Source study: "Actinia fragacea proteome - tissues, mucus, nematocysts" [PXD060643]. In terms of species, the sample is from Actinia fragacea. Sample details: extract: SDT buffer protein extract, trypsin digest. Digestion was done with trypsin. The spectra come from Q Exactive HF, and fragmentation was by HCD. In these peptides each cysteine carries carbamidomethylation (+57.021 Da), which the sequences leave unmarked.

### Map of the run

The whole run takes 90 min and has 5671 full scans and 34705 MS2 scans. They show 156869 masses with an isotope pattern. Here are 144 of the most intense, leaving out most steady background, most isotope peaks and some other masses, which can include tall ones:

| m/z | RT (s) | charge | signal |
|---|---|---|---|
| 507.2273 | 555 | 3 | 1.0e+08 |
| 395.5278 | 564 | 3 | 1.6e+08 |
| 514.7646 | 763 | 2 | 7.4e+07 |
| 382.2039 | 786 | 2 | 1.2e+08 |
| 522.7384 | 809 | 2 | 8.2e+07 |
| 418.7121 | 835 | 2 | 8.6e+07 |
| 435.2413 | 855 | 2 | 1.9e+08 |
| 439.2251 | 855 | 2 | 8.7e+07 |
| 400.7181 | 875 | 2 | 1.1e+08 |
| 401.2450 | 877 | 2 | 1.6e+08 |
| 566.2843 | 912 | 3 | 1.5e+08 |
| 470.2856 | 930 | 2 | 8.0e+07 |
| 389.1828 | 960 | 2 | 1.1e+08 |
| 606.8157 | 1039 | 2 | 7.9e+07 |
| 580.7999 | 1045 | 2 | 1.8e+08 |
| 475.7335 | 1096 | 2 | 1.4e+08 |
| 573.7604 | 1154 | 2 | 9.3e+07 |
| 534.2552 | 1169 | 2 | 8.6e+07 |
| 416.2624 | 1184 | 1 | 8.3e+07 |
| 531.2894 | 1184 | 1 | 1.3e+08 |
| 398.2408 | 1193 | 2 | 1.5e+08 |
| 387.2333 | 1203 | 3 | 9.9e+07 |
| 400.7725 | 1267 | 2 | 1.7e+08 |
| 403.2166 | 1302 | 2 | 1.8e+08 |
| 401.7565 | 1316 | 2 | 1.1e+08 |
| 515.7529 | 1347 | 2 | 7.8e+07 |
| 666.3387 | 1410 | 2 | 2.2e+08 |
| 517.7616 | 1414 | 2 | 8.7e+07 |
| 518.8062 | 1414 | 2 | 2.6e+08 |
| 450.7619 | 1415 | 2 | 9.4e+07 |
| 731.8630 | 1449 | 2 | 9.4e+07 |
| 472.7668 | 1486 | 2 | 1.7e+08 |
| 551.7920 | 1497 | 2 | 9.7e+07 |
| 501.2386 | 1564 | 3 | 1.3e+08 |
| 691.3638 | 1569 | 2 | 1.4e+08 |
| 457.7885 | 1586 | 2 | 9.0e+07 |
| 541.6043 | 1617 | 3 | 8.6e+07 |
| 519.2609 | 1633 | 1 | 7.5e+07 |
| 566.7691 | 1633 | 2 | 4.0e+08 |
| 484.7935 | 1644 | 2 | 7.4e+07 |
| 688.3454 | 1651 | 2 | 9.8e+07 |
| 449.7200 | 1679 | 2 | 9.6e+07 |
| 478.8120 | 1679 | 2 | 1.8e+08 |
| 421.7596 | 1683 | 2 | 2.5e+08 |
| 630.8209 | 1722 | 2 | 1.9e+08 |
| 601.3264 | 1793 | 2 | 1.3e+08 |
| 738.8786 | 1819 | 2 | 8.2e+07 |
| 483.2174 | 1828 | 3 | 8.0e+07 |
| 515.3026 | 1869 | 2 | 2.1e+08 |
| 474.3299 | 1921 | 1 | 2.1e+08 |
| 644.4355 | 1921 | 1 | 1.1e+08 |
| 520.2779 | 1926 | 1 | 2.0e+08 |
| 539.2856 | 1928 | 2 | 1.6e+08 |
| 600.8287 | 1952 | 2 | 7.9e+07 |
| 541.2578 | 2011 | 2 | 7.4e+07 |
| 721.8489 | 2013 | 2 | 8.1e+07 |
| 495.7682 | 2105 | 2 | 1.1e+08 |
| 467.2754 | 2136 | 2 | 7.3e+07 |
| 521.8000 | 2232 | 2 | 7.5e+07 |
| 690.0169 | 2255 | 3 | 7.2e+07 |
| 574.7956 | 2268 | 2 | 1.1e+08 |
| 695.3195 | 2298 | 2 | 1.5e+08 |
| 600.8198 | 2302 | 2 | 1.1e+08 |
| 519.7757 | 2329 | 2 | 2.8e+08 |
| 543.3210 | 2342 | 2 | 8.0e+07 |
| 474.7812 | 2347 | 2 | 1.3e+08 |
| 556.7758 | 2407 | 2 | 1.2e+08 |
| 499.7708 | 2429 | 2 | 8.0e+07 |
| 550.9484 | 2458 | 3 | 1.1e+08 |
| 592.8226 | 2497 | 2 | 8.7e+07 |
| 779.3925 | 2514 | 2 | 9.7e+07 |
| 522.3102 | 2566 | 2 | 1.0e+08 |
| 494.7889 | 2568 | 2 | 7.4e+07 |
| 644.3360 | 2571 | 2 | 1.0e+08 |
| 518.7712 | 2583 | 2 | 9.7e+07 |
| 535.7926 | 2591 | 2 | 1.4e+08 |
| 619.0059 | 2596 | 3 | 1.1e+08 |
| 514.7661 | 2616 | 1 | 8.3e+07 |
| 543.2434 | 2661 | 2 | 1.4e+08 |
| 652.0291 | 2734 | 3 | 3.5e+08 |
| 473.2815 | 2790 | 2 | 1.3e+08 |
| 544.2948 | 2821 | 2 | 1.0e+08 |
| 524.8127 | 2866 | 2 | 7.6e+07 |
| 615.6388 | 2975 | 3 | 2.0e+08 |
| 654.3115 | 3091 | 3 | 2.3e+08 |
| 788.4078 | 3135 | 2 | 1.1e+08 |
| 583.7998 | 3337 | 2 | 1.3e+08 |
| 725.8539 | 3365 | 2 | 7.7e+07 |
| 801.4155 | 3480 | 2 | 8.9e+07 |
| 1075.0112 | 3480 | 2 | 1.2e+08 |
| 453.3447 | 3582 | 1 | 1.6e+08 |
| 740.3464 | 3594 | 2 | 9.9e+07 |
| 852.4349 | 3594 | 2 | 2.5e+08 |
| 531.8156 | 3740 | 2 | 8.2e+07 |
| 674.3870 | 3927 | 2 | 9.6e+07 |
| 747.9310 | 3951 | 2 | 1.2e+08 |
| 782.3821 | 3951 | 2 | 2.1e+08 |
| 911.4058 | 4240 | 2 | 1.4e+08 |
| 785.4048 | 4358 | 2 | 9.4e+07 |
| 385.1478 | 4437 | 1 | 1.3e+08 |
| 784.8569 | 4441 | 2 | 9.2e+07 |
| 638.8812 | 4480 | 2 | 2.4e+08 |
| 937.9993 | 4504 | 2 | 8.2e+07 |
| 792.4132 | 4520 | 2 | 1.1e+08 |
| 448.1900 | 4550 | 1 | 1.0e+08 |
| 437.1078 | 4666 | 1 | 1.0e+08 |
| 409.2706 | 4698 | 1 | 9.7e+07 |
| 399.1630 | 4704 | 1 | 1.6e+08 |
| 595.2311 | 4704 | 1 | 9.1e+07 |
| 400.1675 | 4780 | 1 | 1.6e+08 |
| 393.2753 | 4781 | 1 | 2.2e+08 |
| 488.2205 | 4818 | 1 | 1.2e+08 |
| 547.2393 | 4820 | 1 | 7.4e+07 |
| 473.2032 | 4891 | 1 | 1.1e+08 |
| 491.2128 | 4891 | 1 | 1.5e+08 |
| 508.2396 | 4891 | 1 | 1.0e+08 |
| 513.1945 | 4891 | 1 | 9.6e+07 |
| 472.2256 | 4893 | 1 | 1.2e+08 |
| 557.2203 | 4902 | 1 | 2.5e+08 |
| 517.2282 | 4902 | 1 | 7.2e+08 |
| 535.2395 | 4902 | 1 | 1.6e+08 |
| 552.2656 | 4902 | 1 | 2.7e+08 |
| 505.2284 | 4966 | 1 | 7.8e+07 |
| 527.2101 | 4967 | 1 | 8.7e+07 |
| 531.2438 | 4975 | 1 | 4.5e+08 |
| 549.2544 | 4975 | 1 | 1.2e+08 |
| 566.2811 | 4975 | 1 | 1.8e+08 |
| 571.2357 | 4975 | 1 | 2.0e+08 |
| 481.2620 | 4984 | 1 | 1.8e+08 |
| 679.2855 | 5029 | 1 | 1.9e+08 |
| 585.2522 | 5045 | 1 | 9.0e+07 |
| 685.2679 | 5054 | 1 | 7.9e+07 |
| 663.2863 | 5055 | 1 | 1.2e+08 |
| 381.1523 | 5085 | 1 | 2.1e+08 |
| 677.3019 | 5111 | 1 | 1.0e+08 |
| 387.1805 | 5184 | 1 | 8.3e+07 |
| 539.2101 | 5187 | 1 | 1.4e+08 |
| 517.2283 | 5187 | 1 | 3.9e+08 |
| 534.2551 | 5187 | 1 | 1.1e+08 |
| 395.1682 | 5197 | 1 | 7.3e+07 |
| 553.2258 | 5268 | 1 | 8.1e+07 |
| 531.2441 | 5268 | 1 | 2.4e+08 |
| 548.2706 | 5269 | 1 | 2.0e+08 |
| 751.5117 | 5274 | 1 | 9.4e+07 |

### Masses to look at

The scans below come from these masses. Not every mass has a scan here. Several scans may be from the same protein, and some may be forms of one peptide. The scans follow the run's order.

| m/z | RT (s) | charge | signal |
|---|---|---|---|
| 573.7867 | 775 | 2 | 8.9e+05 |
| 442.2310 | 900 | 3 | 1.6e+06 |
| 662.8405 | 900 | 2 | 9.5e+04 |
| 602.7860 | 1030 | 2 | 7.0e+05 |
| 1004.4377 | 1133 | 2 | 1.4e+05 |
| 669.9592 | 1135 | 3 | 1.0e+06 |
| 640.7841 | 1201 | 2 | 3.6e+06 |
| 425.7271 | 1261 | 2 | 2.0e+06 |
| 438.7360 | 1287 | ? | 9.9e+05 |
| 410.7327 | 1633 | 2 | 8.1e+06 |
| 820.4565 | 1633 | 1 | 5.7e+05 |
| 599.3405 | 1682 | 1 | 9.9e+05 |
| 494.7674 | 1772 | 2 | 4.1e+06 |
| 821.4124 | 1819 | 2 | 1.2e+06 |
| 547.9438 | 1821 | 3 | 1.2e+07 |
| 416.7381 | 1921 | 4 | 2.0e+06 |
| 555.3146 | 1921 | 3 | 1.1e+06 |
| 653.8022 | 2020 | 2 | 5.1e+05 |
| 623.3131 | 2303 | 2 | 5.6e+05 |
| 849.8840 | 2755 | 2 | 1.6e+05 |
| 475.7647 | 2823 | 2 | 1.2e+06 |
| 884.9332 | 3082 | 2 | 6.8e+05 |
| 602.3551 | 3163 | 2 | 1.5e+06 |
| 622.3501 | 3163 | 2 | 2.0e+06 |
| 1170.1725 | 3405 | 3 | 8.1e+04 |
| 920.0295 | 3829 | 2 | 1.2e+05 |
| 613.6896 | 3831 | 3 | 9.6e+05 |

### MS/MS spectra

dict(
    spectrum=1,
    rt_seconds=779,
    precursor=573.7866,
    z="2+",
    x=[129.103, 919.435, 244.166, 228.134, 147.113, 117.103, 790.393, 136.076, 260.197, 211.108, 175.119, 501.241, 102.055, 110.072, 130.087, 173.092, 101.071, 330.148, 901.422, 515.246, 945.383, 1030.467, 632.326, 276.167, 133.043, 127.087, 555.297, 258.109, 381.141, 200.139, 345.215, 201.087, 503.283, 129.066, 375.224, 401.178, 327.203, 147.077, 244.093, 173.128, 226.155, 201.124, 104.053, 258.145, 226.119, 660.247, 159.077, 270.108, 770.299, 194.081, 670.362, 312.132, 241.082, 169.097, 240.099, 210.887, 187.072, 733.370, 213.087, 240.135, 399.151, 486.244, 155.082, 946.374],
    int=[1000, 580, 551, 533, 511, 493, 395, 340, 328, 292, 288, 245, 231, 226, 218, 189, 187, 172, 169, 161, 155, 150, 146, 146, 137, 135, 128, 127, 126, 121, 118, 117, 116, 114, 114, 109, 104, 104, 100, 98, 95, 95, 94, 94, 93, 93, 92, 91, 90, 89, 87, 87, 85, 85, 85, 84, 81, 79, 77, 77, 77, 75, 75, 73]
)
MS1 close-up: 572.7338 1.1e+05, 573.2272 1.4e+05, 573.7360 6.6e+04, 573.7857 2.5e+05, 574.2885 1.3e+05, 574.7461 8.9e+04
Ion assignments:
ion	m/z
Q immonium	101.071
E immonium	102.055
y1-H2O	129.103
y1-NH3	130.087
y1	147.113
a2	200.139
b2-NH3	211.108
b2	228.134
y2	260.197
y3	375.224
y4	503.283
b5	515.246
y5	632.326
y6	733.370
y7	790.393
y8-H2O	901.422
y8	919.435
y9-NH3	1030.467
First choice: VQEGTEQDIK
Estimated confidence: almost certain
Runners-up: -
From: LOW QUALITY PROTEIN: MAM and LDL-receptor class A domain-containing protein 2-like (LOC116291549, A0A6P8HPJ0, Actinia tenebrosa)

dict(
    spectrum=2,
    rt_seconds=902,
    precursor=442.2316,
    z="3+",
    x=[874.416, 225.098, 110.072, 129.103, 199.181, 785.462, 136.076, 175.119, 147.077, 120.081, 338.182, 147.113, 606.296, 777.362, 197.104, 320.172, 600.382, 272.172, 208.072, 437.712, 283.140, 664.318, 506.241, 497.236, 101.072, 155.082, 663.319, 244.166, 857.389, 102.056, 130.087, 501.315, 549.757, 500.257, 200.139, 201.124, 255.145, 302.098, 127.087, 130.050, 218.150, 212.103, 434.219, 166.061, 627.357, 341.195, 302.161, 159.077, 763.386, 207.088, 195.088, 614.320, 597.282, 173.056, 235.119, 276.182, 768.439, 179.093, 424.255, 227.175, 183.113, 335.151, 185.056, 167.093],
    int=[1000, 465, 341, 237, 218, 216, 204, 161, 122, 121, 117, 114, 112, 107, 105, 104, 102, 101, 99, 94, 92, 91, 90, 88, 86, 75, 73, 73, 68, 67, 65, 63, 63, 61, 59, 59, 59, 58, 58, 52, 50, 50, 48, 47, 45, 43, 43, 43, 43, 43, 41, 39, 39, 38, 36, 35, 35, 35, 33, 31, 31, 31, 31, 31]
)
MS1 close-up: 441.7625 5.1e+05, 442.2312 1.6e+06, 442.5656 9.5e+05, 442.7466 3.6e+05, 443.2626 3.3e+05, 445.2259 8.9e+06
Ion assignments:
ion	m/z
H immonium	110.072
Y immonium	136.076
y1	175.119
IS-H2O internal	183.113
SH-CO internal	197.104
a2	199.181
IS internal	201.124
SH-H2O internal	207.088
PN internal	212.103
SH internal	225.098
b2	227.175
HP internal	235.119
y2-NH3	255.145
y2	272.172
ISH-H2O internal	320.172
ISH internal	338.182
y7²⁺	437.712
y4	500.257
y8²⁺	506.241
y9²⁺	549.757
y10²⁺	606.296
y5	663.319
y6	777.362
y7-NH3	857.389
y7	874.416
First choice: IISHPNYNNPR
Estimated confidence: almost certain
Runners-up: -
From: LOW QUALITY PROTEIN: MAM and LDL-receptor class A domain-containing protein 2-like (LOC116291549, A0A6P8HPJ0, Actinia tenebrosa)

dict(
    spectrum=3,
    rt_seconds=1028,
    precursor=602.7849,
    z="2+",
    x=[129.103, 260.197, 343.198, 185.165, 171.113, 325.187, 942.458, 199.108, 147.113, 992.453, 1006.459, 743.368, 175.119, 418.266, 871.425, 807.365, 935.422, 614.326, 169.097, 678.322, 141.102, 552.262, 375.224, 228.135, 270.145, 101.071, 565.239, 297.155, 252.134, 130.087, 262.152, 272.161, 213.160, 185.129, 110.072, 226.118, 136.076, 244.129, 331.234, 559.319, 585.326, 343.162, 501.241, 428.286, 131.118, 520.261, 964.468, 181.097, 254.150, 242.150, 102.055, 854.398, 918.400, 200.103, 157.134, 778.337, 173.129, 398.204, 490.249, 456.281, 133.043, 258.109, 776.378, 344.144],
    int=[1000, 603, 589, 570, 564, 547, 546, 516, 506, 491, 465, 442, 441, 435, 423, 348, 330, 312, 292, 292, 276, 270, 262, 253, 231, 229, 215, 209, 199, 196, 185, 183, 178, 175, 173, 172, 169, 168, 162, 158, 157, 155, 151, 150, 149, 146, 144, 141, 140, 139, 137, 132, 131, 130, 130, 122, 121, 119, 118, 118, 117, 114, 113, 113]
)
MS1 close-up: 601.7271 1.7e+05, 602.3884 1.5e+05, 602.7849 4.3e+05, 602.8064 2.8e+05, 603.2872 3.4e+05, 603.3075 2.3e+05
Ion assignments:
ion	m/z
Q immonium	101.071
y1-H2O	129.103
y1-NH3	130.087
C(cam) immonium	133.043
y1	147.113
b2	228.135
y7	778.337
b8-H2O	854.398
First choice: LNQAGIDCDAK
Estimated confidence: about even
Runners-up: -
From: COMM domain-containing protein 6 (LOC116291871, A0A6P8HQM6, Actinia tenebrosa), if the peptide is right

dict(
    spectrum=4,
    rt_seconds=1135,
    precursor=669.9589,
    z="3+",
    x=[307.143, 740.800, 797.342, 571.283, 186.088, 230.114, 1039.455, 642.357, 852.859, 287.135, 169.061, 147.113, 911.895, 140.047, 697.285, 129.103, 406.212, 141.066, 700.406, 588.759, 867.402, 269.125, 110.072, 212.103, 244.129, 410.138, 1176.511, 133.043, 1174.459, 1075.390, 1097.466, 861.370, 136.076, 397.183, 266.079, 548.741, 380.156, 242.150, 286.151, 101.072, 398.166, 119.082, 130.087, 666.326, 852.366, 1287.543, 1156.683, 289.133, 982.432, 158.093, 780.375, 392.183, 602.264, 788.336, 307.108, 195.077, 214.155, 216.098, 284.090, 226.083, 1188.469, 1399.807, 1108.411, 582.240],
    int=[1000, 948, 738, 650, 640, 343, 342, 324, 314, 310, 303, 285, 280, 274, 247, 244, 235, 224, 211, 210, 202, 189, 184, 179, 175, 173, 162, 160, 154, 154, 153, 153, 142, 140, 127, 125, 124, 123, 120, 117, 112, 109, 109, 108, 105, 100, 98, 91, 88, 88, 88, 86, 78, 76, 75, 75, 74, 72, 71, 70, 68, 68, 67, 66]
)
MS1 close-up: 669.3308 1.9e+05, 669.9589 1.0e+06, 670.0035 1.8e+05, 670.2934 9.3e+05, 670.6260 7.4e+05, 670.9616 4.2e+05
Ion assignments:
ion	m/z
Q immonium	101.072
H immonium	110.072
y1-H2O	129.103
y1-NH3	130.087
C(cam) immonium	133.043
Y immonium	136.076
y1	147.113
a2	158.093
b2-NH3	169.061
b2	186.088
GGP internal	212.103
QI-CO internal	214.155
NT internal	216.098
TQ internal	230.114
QI internal	242.150
b3-H2O	269.125
b3	287.135
y2-H2O	289.133
y2	307.143
b4-H2O	397.183
b4-NH3	398.166
y3	406.212
y11²⁺	588.759
y5	666.326
y13²⁺	697.285
y14²⁺	740.800
y7	780.375
y15-H2O²⁺	788.336
y15²⁺	797.342
y16-H2O²⁺	852.366
y16-NH3²⁺	852.859
y16²⁺	861.370
y8	867.402
y17²⁺	911.895
y9	982.432
y10	1039.455
y11	1176.511
First choice: ANTQISGCHGDSGGPYVCK
Estimated confidence: almost certain
Runners-up: -
From: LOW QUALITY PROTEIN: MAM and LDL-receptor class A domain-containing protein 2-like (LOC116291549, A0A6P8HPJ0, Actinia tenebrosa)

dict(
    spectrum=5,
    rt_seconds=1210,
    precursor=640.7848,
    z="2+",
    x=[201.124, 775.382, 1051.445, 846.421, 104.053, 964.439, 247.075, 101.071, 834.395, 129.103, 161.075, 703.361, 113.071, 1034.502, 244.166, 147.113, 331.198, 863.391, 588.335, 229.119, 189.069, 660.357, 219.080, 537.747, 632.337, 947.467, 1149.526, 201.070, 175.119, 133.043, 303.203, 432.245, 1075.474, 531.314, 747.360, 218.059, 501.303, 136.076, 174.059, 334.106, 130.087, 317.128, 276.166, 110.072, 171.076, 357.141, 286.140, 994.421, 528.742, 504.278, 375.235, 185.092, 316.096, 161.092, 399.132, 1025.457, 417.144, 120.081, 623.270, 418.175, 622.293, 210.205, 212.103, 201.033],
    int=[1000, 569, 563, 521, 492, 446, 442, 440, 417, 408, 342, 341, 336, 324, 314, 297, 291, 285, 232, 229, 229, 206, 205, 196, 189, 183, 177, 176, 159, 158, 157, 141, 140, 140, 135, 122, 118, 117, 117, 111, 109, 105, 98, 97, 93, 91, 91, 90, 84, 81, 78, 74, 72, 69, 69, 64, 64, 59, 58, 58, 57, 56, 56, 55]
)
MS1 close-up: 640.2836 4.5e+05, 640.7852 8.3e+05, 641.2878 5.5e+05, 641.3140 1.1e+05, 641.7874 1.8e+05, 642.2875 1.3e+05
Ion assignments:
ion	m/z
M immonium	104.053
y1-H2O	129.103
y1-NH3	130.087
y1	147.113
a2	219.080
b2	247.075
VEG internal	286.140
y3	303.203
b3-H2O	316.096
b3	334.106
b4-H2O	417.144
y4	432.245
y5	531.314
y6	660.357
y7	775.382
y8	846.421
y9	947.467
y10	1034.502
y11	1149.526
First choice: MDSTAN[+0.9840]EVEGVK
Estimated confidence: almost certain
Runners-up: -
From: Protein disulfide-isomerase (LOC116295368, A0A6P8I2E5, Actinia tenebrosa)

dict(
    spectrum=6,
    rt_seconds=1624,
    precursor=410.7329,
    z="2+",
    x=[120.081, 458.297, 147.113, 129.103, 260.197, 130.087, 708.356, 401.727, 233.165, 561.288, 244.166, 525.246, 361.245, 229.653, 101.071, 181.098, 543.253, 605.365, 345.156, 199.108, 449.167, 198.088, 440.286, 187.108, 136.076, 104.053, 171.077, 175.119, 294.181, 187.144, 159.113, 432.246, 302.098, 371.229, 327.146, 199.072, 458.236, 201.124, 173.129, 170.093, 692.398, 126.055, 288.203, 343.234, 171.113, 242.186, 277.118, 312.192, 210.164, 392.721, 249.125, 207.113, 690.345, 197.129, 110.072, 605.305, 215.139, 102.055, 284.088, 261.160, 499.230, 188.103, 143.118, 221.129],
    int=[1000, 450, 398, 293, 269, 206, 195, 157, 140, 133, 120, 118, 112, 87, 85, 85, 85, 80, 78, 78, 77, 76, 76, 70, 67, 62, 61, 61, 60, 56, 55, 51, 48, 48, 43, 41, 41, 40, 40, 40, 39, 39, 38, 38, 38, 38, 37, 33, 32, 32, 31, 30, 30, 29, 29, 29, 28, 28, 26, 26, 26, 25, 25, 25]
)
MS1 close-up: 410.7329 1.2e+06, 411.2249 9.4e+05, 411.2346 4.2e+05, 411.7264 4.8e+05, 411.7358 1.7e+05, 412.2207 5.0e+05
Ion assignments:
ion	m/z
a1	101.071
F immonium	120.081
y1-H2O	129.103
y1-NH3	130.087
y1	147.113
PT-CO internal	171.113
PT-H2O internal	181.098
TI-CO internal	187.144
a2	188.103
TI-H2O internal	197.129
b2-H2O	198.088
b2-NH3	199.072
PT internal	199.108
TI internal	215.139
y4²⁺	229.653
y2-H2O	242.186
y2	260.197
y5-H2O²⁺	294.181
PTI internal	312.192
y3-H2O	343.234
b3-H2O	345.156
y3	361.245
prec-H2O²⁺	401.727
y4-H2O	440.286
y4	458.297
b5-H2O	543.253
y5	605.365
y6	692.398
First choice: QSFPTIK
Estimated confidence: almost certain
Runners-up: -
From: Protein disulfide-isomerase (LOC116295368, A0A6P8I2E5, Actinia tenebrosa)

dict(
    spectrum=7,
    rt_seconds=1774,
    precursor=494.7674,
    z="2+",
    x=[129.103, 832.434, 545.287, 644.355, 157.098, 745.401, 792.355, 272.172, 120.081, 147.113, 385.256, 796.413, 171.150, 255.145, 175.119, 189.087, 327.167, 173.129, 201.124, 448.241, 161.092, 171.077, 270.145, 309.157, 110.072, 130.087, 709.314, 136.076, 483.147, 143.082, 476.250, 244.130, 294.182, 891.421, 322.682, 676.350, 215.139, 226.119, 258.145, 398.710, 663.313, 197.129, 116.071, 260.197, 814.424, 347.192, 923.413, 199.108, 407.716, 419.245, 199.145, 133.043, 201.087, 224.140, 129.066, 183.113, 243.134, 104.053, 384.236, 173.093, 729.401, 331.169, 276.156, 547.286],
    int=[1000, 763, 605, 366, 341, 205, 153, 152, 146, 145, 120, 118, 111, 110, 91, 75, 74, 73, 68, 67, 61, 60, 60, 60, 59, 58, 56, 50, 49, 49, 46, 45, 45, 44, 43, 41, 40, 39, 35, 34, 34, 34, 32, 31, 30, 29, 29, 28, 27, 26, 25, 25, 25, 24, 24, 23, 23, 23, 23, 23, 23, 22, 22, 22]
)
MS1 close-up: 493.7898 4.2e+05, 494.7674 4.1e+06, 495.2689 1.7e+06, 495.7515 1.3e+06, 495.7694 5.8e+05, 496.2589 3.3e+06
Ion assignments:
ion	m/z
a2	129.103
C(cam) immonium	133.043
b2	157.098
ST-CO internal	161.092
ST-H2O internal	171.077
TV-CO internal	173.129
y1	175.119
TV-H2O internal	183.113
ST internal	189.087
TV internal	201.124
b3-H2O	226.119
b3	244.130
y2-NH3	255.145
y2	272.172
y5²⁺	322.682
b4-H2O	327.167
y3	385.256
y7-H2O²⁺	407.716
y4	545.287
y5	644.355
y6	745.401
y7	832.434
First choice: GVSTVCLPR
Estimated confidence: almost certain
Runners-up: -
From: LOW QUALITY PROTEIN: MAM and LDL-receptor class A domain-containing protein 2-like (LOC116291549, A0A6P8HPJ0, Actinia tenebrosa)

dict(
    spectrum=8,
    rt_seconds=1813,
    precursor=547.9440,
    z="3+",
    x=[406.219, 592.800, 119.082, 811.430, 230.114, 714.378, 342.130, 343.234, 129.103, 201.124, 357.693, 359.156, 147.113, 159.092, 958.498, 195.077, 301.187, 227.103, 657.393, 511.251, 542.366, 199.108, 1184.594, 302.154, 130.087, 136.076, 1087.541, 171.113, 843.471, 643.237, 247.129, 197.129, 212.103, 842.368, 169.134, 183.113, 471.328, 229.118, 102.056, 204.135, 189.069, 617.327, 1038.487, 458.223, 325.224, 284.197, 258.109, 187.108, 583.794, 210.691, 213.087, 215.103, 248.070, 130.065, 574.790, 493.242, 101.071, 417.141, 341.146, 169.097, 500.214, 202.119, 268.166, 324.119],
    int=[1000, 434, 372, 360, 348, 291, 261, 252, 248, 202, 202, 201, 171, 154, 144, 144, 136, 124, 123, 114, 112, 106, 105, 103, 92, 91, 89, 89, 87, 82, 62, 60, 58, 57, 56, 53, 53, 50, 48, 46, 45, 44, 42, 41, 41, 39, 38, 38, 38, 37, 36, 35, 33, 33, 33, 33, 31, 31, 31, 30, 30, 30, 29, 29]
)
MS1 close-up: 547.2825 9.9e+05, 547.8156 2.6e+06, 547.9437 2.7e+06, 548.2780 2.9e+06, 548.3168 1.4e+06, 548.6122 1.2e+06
Ion assignments:
ion	m/z
Q immonium	101.071
E immonium	102.056
y1-H2O	129.103
y1-NH3	130.087
y1	147.113
W immonium	159.092
a2	202.119
b2-H2O	212.103
b2-NH3	213.087
b2	230.114
y3-H2O	325.224
b3-H2O	341.146
b3-NH3	342.130
y3	343.234
b3	359.156
DWD internal	417.141
b4	458.223
y4	471.328
y5	542.366
y10-H2O²⁺	583.794
y10²⁺	592.800
PEDWD internal	643.237
y6	657.393
y7	843.471
y8	958.498
y9	1087.541
y10	1184.594
First choice: TQEVPEDWDAKPVK
Estimated confidence: almost certain
Runners-up: -
From: Protein disulfide-isomerase (LOC116295368, A0A6P8I2E5, Actinia tenebrosa)

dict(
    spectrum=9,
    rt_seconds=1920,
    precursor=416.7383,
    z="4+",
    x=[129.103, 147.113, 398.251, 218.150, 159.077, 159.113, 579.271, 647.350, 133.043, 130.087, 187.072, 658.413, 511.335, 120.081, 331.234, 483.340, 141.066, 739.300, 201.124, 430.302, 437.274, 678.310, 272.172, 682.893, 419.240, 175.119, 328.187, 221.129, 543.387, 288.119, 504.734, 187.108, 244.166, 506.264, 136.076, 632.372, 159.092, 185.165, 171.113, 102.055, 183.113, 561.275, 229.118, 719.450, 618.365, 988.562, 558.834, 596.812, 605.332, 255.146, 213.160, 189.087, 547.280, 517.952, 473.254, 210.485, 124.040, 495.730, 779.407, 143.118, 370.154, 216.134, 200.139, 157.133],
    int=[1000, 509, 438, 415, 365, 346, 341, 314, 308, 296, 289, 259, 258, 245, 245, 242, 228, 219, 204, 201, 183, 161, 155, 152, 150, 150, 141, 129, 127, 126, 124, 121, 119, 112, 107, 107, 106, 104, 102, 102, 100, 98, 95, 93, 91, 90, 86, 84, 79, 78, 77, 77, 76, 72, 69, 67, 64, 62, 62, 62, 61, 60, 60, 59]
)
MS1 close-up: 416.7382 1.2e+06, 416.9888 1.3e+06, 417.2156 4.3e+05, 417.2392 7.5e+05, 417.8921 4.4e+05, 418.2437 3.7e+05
Ion assignments:
ion	m/z
E immonium	102.055
F immonium	120.081
y1-H2O	129.103
y1-NH3	130.087
a2	143.118
y1	147.113
b2	171.113
y2-H2O	200.139
y2-NH3	201.124
y2	218.150
GET internal	288.119
DIV internal	328.187
y3	331.234
y4	430.302
y8²⁺	437.274
ETFK internal	506.264
y5	543.387
y10²⁺	558.834
b10²⁺	561.275
y11²⁺	632.372
y6	658.413
y12²⁺	682.893
y9	988.562
First choice: LGETFKDSKDIVIAK
Estimated confidence: almost certain
Runners-up: -
From: Protein disulfide-isomerase (LOC116295368, A0A6P8I2E5, Actinia tenebrosa)

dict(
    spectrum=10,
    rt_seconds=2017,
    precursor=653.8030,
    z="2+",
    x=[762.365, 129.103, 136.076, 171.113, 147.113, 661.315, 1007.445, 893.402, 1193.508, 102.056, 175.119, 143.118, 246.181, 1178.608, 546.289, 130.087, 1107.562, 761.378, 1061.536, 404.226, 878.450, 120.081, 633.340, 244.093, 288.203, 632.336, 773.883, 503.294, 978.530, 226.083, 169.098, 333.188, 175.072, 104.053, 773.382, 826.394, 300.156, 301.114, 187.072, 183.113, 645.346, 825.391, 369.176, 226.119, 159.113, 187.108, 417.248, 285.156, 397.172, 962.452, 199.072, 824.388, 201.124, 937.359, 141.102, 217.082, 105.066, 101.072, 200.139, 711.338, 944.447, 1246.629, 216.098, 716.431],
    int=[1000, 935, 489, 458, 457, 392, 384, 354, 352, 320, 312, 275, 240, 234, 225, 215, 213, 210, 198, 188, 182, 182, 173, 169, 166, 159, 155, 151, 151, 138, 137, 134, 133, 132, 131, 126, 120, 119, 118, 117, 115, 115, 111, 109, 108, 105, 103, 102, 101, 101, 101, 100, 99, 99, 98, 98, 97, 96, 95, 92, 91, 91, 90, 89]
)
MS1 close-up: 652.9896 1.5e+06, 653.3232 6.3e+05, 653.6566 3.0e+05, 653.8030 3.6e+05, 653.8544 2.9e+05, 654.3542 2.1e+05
Ion assignments:
ion	m/z
E immonium	102.056
M immonium	104.053
a2	143.118
b2	171.113
y1	175.119
y2	288.203
b3	300.156
GEN internal	301.114
b4-NH3	397.172
y3	417.248
y4	546.289
y5	661.315
y6	762.365
y7	893.402
y8	1007.445
y10	1193.508
First choice: LGENMTDEELR
Estimated confidence: almost certain
Runners-up: -
From: Centrin-3-like (LOC116309022, A0A6P8J6J0, Actinia tenebrosa)

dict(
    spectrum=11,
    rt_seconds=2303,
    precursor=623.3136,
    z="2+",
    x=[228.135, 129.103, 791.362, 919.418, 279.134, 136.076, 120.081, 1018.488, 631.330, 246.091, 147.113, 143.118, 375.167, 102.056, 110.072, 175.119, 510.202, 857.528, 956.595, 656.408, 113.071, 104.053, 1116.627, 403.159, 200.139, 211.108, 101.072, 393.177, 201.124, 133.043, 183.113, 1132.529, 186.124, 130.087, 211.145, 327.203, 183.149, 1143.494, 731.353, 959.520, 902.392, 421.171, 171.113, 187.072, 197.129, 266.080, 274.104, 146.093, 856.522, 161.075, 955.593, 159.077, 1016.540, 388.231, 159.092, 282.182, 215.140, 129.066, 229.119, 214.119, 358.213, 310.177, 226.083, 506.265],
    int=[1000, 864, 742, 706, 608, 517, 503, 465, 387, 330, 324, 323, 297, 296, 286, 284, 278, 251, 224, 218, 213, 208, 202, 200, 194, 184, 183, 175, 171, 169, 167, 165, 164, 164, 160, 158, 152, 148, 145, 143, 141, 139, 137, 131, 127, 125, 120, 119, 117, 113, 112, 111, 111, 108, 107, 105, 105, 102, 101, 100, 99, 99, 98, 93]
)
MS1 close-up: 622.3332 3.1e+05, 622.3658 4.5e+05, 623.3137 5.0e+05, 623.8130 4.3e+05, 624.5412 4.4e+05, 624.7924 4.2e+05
Ion assignments:
ion	m/z
Q immonium	101.072
C(cam) immonium	133.043
W immonium	159.092
y1	175.119
a2	200.139
b2-NH3	211.108
b2	228.135
b3-NH3	310.177
b3	327.203
y3	388.231
y5	631.330
y6	791.362
y7-NH3	902.392
y7	919.418
y8	1018.488
y9	1132.529
First choice: INVQCGWNVR
Estimated confidence: almost certain
Runners-up: -
From: Tetraspanin (LOC116305016, A0A6P8IUG2, Actinia tenebrosa)

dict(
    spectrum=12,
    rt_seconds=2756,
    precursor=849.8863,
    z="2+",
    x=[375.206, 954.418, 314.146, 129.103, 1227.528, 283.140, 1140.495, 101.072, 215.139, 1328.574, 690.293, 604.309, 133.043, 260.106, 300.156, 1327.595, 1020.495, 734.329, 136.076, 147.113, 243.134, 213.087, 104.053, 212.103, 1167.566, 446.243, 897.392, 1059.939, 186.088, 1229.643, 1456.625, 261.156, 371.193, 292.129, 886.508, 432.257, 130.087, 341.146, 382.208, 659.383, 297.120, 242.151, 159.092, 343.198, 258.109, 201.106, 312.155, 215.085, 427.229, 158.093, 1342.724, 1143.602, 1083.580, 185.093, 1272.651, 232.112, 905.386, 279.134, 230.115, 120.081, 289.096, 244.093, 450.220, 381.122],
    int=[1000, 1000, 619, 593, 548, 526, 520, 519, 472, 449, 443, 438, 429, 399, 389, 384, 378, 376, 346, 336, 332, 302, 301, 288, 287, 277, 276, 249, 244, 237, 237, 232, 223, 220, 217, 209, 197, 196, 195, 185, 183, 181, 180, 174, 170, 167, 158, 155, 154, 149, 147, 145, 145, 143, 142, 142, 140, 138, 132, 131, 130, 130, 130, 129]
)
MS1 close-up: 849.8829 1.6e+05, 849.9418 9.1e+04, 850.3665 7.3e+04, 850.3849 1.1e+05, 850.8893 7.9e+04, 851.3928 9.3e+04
Ion assignments:
ion	m/z
M immonium	104.053
y1-H2O	129.103
y1-NH3	130.087
C(cam) immonium	133.043
Y immonium	136.076
y1	147.113
W immonium	159.092
GAT-H2O internal	212.103
a2	215.139
GAT internal	230.115
b2	243.134
EGA internal	258.109
GCA internal	289.096
b3	300.156
a4	343.198
b4	371.193
y3	375.206
YGC internal	381.122
y4	446.243
y7	734.329
y8	897.392
y9	954.418
y10	1140.495
y11	1227.528
y12	1328.574
y14	1456.625
First choice: LEGATSWGYGCAAPMK
Estimated confidence: almost certain
Runners-up: -
From: LOW QUALITY PROTEIN: MAM and LDL-receptor class A domain-containing protein 2-like (LOC116291549, A0A6P8HPJ0, Actinia tenebrosa)

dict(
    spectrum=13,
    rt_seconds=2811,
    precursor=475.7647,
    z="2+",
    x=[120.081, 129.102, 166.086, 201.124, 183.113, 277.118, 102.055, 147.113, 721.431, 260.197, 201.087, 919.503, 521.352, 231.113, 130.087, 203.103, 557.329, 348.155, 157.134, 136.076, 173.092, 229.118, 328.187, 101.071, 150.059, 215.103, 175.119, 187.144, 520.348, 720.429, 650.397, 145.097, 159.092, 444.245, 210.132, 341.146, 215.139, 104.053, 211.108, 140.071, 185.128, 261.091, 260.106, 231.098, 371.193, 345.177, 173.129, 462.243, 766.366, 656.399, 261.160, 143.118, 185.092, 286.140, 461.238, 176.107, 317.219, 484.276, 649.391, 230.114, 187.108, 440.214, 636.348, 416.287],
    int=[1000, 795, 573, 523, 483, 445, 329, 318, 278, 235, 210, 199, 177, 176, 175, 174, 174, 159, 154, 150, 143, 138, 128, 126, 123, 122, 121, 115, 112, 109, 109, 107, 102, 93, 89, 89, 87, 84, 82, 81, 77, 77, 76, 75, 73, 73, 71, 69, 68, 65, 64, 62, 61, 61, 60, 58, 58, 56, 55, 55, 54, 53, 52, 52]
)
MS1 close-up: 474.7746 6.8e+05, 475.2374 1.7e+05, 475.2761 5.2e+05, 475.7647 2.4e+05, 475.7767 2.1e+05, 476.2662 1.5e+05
Ion assignments:
ion	m/z
E immonium	102.055
F immonium	120.081
y1	166.086
y2-H2O	277.118
DVL internal	328.187
b3	345.177
b4	444.245
b5	557.329
b6	656.399
First choice: TKDVLVEF
Estimated confidence: almost certain
Runners-up: -
From: Protein disulfide-isomerase (LOC116295368, A0A6P8I2E5, Actinia tenebrosa)

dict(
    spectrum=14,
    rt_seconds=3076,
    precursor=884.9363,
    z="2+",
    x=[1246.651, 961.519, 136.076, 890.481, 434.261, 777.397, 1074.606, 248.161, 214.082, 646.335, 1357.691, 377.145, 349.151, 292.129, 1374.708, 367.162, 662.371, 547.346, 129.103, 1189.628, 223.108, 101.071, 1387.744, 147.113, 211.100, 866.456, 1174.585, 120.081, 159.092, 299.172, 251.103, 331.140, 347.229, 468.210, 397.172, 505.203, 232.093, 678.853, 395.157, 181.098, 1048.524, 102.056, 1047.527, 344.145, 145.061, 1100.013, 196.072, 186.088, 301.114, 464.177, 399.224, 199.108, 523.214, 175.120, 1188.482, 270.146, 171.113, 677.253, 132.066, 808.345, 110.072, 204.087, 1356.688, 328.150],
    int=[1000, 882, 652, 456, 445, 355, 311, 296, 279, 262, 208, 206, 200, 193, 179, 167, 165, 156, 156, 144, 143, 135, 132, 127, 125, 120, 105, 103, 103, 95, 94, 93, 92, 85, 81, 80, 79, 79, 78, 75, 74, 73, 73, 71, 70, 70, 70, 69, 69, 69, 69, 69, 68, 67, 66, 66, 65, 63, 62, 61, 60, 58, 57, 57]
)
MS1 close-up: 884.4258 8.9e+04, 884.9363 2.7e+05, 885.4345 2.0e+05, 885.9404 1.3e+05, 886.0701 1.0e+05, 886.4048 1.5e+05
Ion assignments:
ion	m/z
Q immonium	101.071
y1-H2O	129.103
Y immonium	136.076
b2	145.061
y1	147.113
QG internal	186.088
b3-H2O	214.082
SY-CO internal	223.108
b3	232.093
y2	248.161
SY internal	251.103
YQ internal	292.129
QGD internal	301.114
IDD internal	344.145
y3	347.229
YQG internal	349.151
a4	367.162
b4-H2O	377.145
b4	395.157
y4	434.261
YQGD internal	464.177
b5-H2O	505.203
b5	523.214
y5	547.346
y6	662.371
b7-H2O	677.253
y13-H2O²⁺	678.853
y7	777.397
b8	808.345
y8	890.481
y9	961.519
y10	1074.606
y11	1189.628
y12	1246.651
y13-H2O	1356.688
y13-NH3	1357.691
y13	1374.708
First choice: GSSYQGDIAIDDISVTK
Estimated confidence: almost certain
Runners-up: -
From: LOW QUALITY PROTEIN: MAM and LDL-receptor class A domain-containing protein 2-like (LOC116291549, A0A6P8HPJ0, Actinia tenebrosa)

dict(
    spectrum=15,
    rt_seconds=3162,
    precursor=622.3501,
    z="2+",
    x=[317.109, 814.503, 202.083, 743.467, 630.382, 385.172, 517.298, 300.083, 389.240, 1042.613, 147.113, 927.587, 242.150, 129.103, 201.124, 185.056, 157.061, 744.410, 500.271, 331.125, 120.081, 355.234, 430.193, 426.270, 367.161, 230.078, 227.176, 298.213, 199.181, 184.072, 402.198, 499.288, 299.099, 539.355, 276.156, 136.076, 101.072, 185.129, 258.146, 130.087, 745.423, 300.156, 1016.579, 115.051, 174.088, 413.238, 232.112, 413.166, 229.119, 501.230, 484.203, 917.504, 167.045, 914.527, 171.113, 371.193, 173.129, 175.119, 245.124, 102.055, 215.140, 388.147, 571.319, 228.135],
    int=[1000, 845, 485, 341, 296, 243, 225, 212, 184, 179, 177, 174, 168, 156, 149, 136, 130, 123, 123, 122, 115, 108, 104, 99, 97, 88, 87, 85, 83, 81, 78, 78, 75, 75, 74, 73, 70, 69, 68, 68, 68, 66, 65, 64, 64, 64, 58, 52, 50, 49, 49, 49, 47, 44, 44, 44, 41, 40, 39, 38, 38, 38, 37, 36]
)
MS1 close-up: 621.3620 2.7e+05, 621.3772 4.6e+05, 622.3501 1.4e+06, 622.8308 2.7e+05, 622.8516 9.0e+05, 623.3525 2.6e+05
Ion assignments:
ion	m/z
Q immonium	101.072
E immonium	102.055
y1-H2O	129.103
y1-NH3	130.087
y1	147.113
a2	174.088
b2-H2O	184.072
b2-NH3	185.056
IA internal	185.129
LL-CO internal	199.181
DI-CO internal	201.124
b2	202.083
LL internal	227.176
DI internal	229.119
ND internal	230.078
LQ internal	242.150
y2-H2O	258.146
y2	276.156
IAL internal	298.213
b3-H2O	299.099
b3-NH3	300.083
DIA internal	300.156
b3	317.109
LLQ internal	355.234
QLE internal	371.193
y3	389.240
a4	402.198
b4-NH3	413.166
DIAL internal	413.238
ALLQ internal	426.270
b4	430.193
b5-NH3	484.203
y4-H2O	499.288
y4-NH3	500.271
b5	501.230
y4	517.298
y5	630.382
y6	743.467
y7	814.503
y8	927.587
y9	1042.613
First choice: SNDIALLQLEK
Estimated confidence: almost certain
Runners-up: -
From: LOW QUALITY PROTEIN: MAM and LDL-receptor class A domain-containing protein 2-like (LOC116291549, A0A6P8HPJ0, Actinia tenebrosa)

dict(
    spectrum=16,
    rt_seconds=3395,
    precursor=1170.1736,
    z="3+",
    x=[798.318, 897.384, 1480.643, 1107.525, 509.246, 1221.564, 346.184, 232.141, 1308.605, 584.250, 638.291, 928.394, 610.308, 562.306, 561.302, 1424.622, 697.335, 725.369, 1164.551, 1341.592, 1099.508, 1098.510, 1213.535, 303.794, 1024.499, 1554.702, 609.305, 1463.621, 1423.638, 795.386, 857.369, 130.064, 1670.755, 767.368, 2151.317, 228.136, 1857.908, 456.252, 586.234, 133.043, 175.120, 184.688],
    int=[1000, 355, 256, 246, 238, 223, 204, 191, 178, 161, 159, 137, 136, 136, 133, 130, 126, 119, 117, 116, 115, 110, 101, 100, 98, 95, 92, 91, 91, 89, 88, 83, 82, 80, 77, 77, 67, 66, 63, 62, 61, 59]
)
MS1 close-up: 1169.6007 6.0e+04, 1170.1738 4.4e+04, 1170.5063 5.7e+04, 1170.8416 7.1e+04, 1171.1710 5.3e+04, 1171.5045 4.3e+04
Ion assignments:
ion	m/z
C(cam) immonium	133.043
y1	175.120
y2	232.141
y3	346.184
y4	509.246
b5	584.250
y5	638.291
b6	697.335
y6	798.318
b7	857.369
y7	897.384
b8	928.394
b10	1098.510
b10+i	1099.508
y9	1107.525
y10	1164.551
b11	1213.535
y11	1221.564
y12	1308.605
b12	1341.592
y13	1423.638
y14-NH3	1463.621
y14	1480.643
b15	1554.702
First choice: IHDSMLCAGLDQGGVDACQGDSGGPLVCEYNGR
Estimated confidence: almost certain
Runners-up: -
From: LOW QUALITY PROTEIN: MAM and LDL-receptor class A domain-containing protein 2-like (LOC116291549, A0A6P8HPJ0, Actinia tenebrosa)

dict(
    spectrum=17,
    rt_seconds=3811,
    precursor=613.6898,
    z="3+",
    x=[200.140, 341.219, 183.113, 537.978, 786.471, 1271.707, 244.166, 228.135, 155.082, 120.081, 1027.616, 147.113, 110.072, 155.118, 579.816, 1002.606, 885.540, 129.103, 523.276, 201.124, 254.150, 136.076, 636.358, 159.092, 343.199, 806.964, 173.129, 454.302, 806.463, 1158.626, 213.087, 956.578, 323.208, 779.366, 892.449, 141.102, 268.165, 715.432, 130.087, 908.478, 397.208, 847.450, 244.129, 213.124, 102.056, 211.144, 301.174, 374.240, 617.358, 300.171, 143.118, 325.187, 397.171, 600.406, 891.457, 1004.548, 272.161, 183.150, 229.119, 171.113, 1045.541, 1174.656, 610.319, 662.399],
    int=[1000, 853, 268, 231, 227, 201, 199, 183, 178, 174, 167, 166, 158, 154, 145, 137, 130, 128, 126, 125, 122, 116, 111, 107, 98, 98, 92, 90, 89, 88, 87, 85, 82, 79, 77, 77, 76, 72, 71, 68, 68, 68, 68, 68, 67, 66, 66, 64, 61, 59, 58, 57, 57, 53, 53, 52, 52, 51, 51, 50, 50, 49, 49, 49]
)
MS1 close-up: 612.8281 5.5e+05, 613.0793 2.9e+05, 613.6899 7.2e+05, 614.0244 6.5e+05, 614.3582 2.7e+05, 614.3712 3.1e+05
Ion assignments:
ion	m/z
E immonium	102.056
H immonium	110.072
y1-H2O	129.103
y1-NH3	130.087
y1	147.113
y3²⁺	171.113
a2	200.140
b2	228.135
y2	244.166
IPG internal	268.165
y3-H2O	323.208
b3	325.187
y3	341.219
PGIE internal	397.208
y4	454.302
y15³⁺	537.978
PGIENV internal	610.319
y15²⁺	806.463
y15²⁺+i	806.964
b9-NH3	891.457
b9	908.478
y9	1002.606
First choice: NIPGIENVANLHLLPPK
Estimated confidence: almost certain
Runners-up: -
From: Uncharacterized protein LOC116302625 (LOC116302625, A0A6P8IM05, Actinia tenebrosa)

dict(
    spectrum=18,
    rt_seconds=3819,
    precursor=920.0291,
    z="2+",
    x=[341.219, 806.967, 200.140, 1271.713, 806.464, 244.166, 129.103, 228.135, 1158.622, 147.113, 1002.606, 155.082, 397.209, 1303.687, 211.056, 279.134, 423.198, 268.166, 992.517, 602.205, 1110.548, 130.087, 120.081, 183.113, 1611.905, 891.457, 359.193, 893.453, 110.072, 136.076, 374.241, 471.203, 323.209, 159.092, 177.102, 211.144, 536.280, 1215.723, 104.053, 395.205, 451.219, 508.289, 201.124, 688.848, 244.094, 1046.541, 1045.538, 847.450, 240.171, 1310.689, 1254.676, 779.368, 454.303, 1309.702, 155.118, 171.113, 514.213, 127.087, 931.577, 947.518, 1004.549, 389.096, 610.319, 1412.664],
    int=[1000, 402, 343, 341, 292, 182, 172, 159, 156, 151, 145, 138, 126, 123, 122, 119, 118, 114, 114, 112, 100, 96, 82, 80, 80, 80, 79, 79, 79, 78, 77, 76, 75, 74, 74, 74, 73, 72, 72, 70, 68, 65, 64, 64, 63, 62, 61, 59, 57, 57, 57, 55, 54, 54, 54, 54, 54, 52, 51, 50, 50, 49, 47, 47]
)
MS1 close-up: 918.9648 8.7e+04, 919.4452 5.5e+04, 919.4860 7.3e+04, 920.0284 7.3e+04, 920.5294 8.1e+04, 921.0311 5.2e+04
Same neutral mass as scan 17, in a different charge state and at about the same time. Shared peaks include that scan's b2, y1, y2, y3, y4, y9 and y15²⁺.
Ion assignments:
ion	m/z
H immonium	110.072
y1-H2O	129.103
y1-NH3	130.087
y1	147.113
a2	200.140
b2	228.135
y2	244.166
IPG internal	268.166
y3-H2O	323.209
y3	341.219
PGIE internal	397.209
y4	454.303
PGIENV internal	610.319
y15²⁺	806.464
y15²⁺+i	806.967
b9-NH3	891.457
y8	931.577
y9	1002.606
y11	1215.723
First choice: NIPGIENVANLHLLPPK
Estimated confidence: almost certain
Runners-up: -
From: Uncharacterized protein LOC116302625 (LOC116302625, A0A6P8IM05, Actinia tenebrosa)

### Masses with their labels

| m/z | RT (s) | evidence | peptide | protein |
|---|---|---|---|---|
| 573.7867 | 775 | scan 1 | VQEGTEQDIK | LOW QUALITY PROTEIN: MAM and LDL-receptor class A domain-containing protein 2-like (A0A6P8HPJ0) |
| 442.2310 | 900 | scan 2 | IISHPNYNNPR | LOW QUALITY PROTEIN: MAM and LDL-receptor class A domain-containing protein 2-like (A0A6P8HPJ0) |
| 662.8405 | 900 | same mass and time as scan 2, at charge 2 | IISHPNYNNPR | LOW QUALITY PROTEIN: MAM and LDL-receptor class A domain-containing protein 2-like (A0A6P8HPJ0) |
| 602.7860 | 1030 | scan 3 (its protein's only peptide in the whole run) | LNQAGIDCDAK (only a guess) | COMM domain-containing protein 6 (A0A6P8HQM6), if the peptide is right (rests on one peptide) |
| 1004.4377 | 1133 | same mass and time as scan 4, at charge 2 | ANTQISGCHGDSGGPYVCK | LOW QUALITY PROTEIN: MAM and LDL-receptor class A domain-containing protein 2-like (A0A6P8HPJ0) |
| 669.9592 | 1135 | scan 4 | ANTQISGCHGDSGGPYVCK | LOW QUALITY PROTEIN: MAM and LDL-receptor class A domain-containing protein 2-like (A0A6P8HPJ0) |
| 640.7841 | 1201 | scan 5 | MDSTAN[+0.9840]EVEGVK | Protein disulfide-isomerase (A0A6P8I2E5) |
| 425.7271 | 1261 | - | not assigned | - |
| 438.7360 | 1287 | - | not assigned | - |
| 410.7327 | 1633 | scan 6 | QSFPTIK | Protein disulfide-isomerase (A0A6P8I2E5) |
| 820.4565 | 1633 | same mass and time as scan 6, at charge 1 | QSFPTIK | Protein disulfide-isomerase (A0A6P8I2E5) |
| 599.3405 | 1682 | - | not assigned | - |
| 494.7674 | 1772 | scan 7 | GVSTVCLPR | LOW QUALITY PROTEIN: MAM and LDL-receptor class A domain-containing protein 2-like (A0A6P8HPJ0) |
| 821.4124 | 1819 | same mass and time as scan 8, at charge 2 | TQEVPEDWDAKPVK | Protein disulfide-isomerase (A0A6P8I2E5) |
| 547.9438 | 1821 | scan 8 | TQEVPEDWDAKPVK | Protein disulfide-isomerase (A0A6P8I2E5) |
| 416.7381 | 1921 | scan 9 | LGETFKDSKDIVIAK | Protein disulfide-isomerase (A0A6P8I2E5) |
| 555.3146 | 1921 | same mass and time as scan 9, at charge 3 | LGETFKDSKDIVIAK | Protein disulfide-isomerase (A0A6P8I2E5) |
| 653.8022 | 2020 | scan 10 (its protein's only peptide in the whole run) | LGENMTDEELR | Centrin-3-like (A0A6P8J6J0) (rests on one peptide) |
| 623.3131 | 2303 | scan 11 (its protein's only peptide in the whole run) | INVQCGWNVR | Tetraspanin (A0A6P8IUG2) (rests on one peptide) |
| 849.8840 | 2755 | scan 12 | LEGATSWGYGCAAPMK | LOW QUALITY PROTEIN: MAM and LDL-receptor class A domain-containing protein 2-like (A0A6P8HPJ0) |
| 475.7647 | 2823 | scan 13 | TKDVLVEF | Protein disulfide-isomerase (A0A6P8I2E5) |
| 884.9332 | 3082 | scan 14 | GSSYQGDIAIDDISVTK | LOW QUALITY PROTEIN: MAM and LDL-receptor class A domain-containing protein 2-like (A0A6P8HPJ0) |
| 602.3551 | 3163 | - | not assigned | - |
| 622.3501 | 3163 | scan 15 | SNDIALLQLEK | LOW QUALITY PROTEIN: MAM and LDL-receptor class A domain-containing protein 2-like (A0A6P8HPJ0) |
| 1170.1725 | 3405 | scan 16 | IHDSMLCAGLDQGGVDACQGDSGGPLVCEYNGR | LOW QUALITY PROTEIN: MAM and LDL-receptor class A domain-containing protein 2-like (A0A6P8HPJ0) |
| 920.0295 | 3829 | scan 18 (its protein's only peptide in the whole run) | NIPGIENVANLHLLPPK | Uncharacterized protein LOC116302625 (A0A6P8IM05) (rests on one peptide) |
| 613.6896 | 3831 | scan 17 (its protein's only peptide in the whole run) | NIPGIENVANLHLLPPK | Uncharacterized protein LOC116302625 (A0A6P8IM05) (rests on one peptide) |

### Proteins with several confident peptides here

- Scans 1, 2, 4, 7, 12, 14, 15 and 16: 8 peptides of LOW QUALITY PROTEIN: MAM and LDL-receptor class A domain-containing protein 2-like (LOC116291549, A0A6P8HPJ0, Actinia tenebrosa). These scans cover residues 61-70, 86-96, 174-192, 380-396, 525-533, 586-618, 621-636 and 782-792 of its 1138 residues.
- Scans 5, 6, 8, 9 and 13: 5 peptides of Protein disulfide-isomerase (LOC116295368, A0A6P8I2E5, Actinia tenebrosa). These scans cover residues 354-367, 382-389, 407-433 and 435-441 of its 517 residues.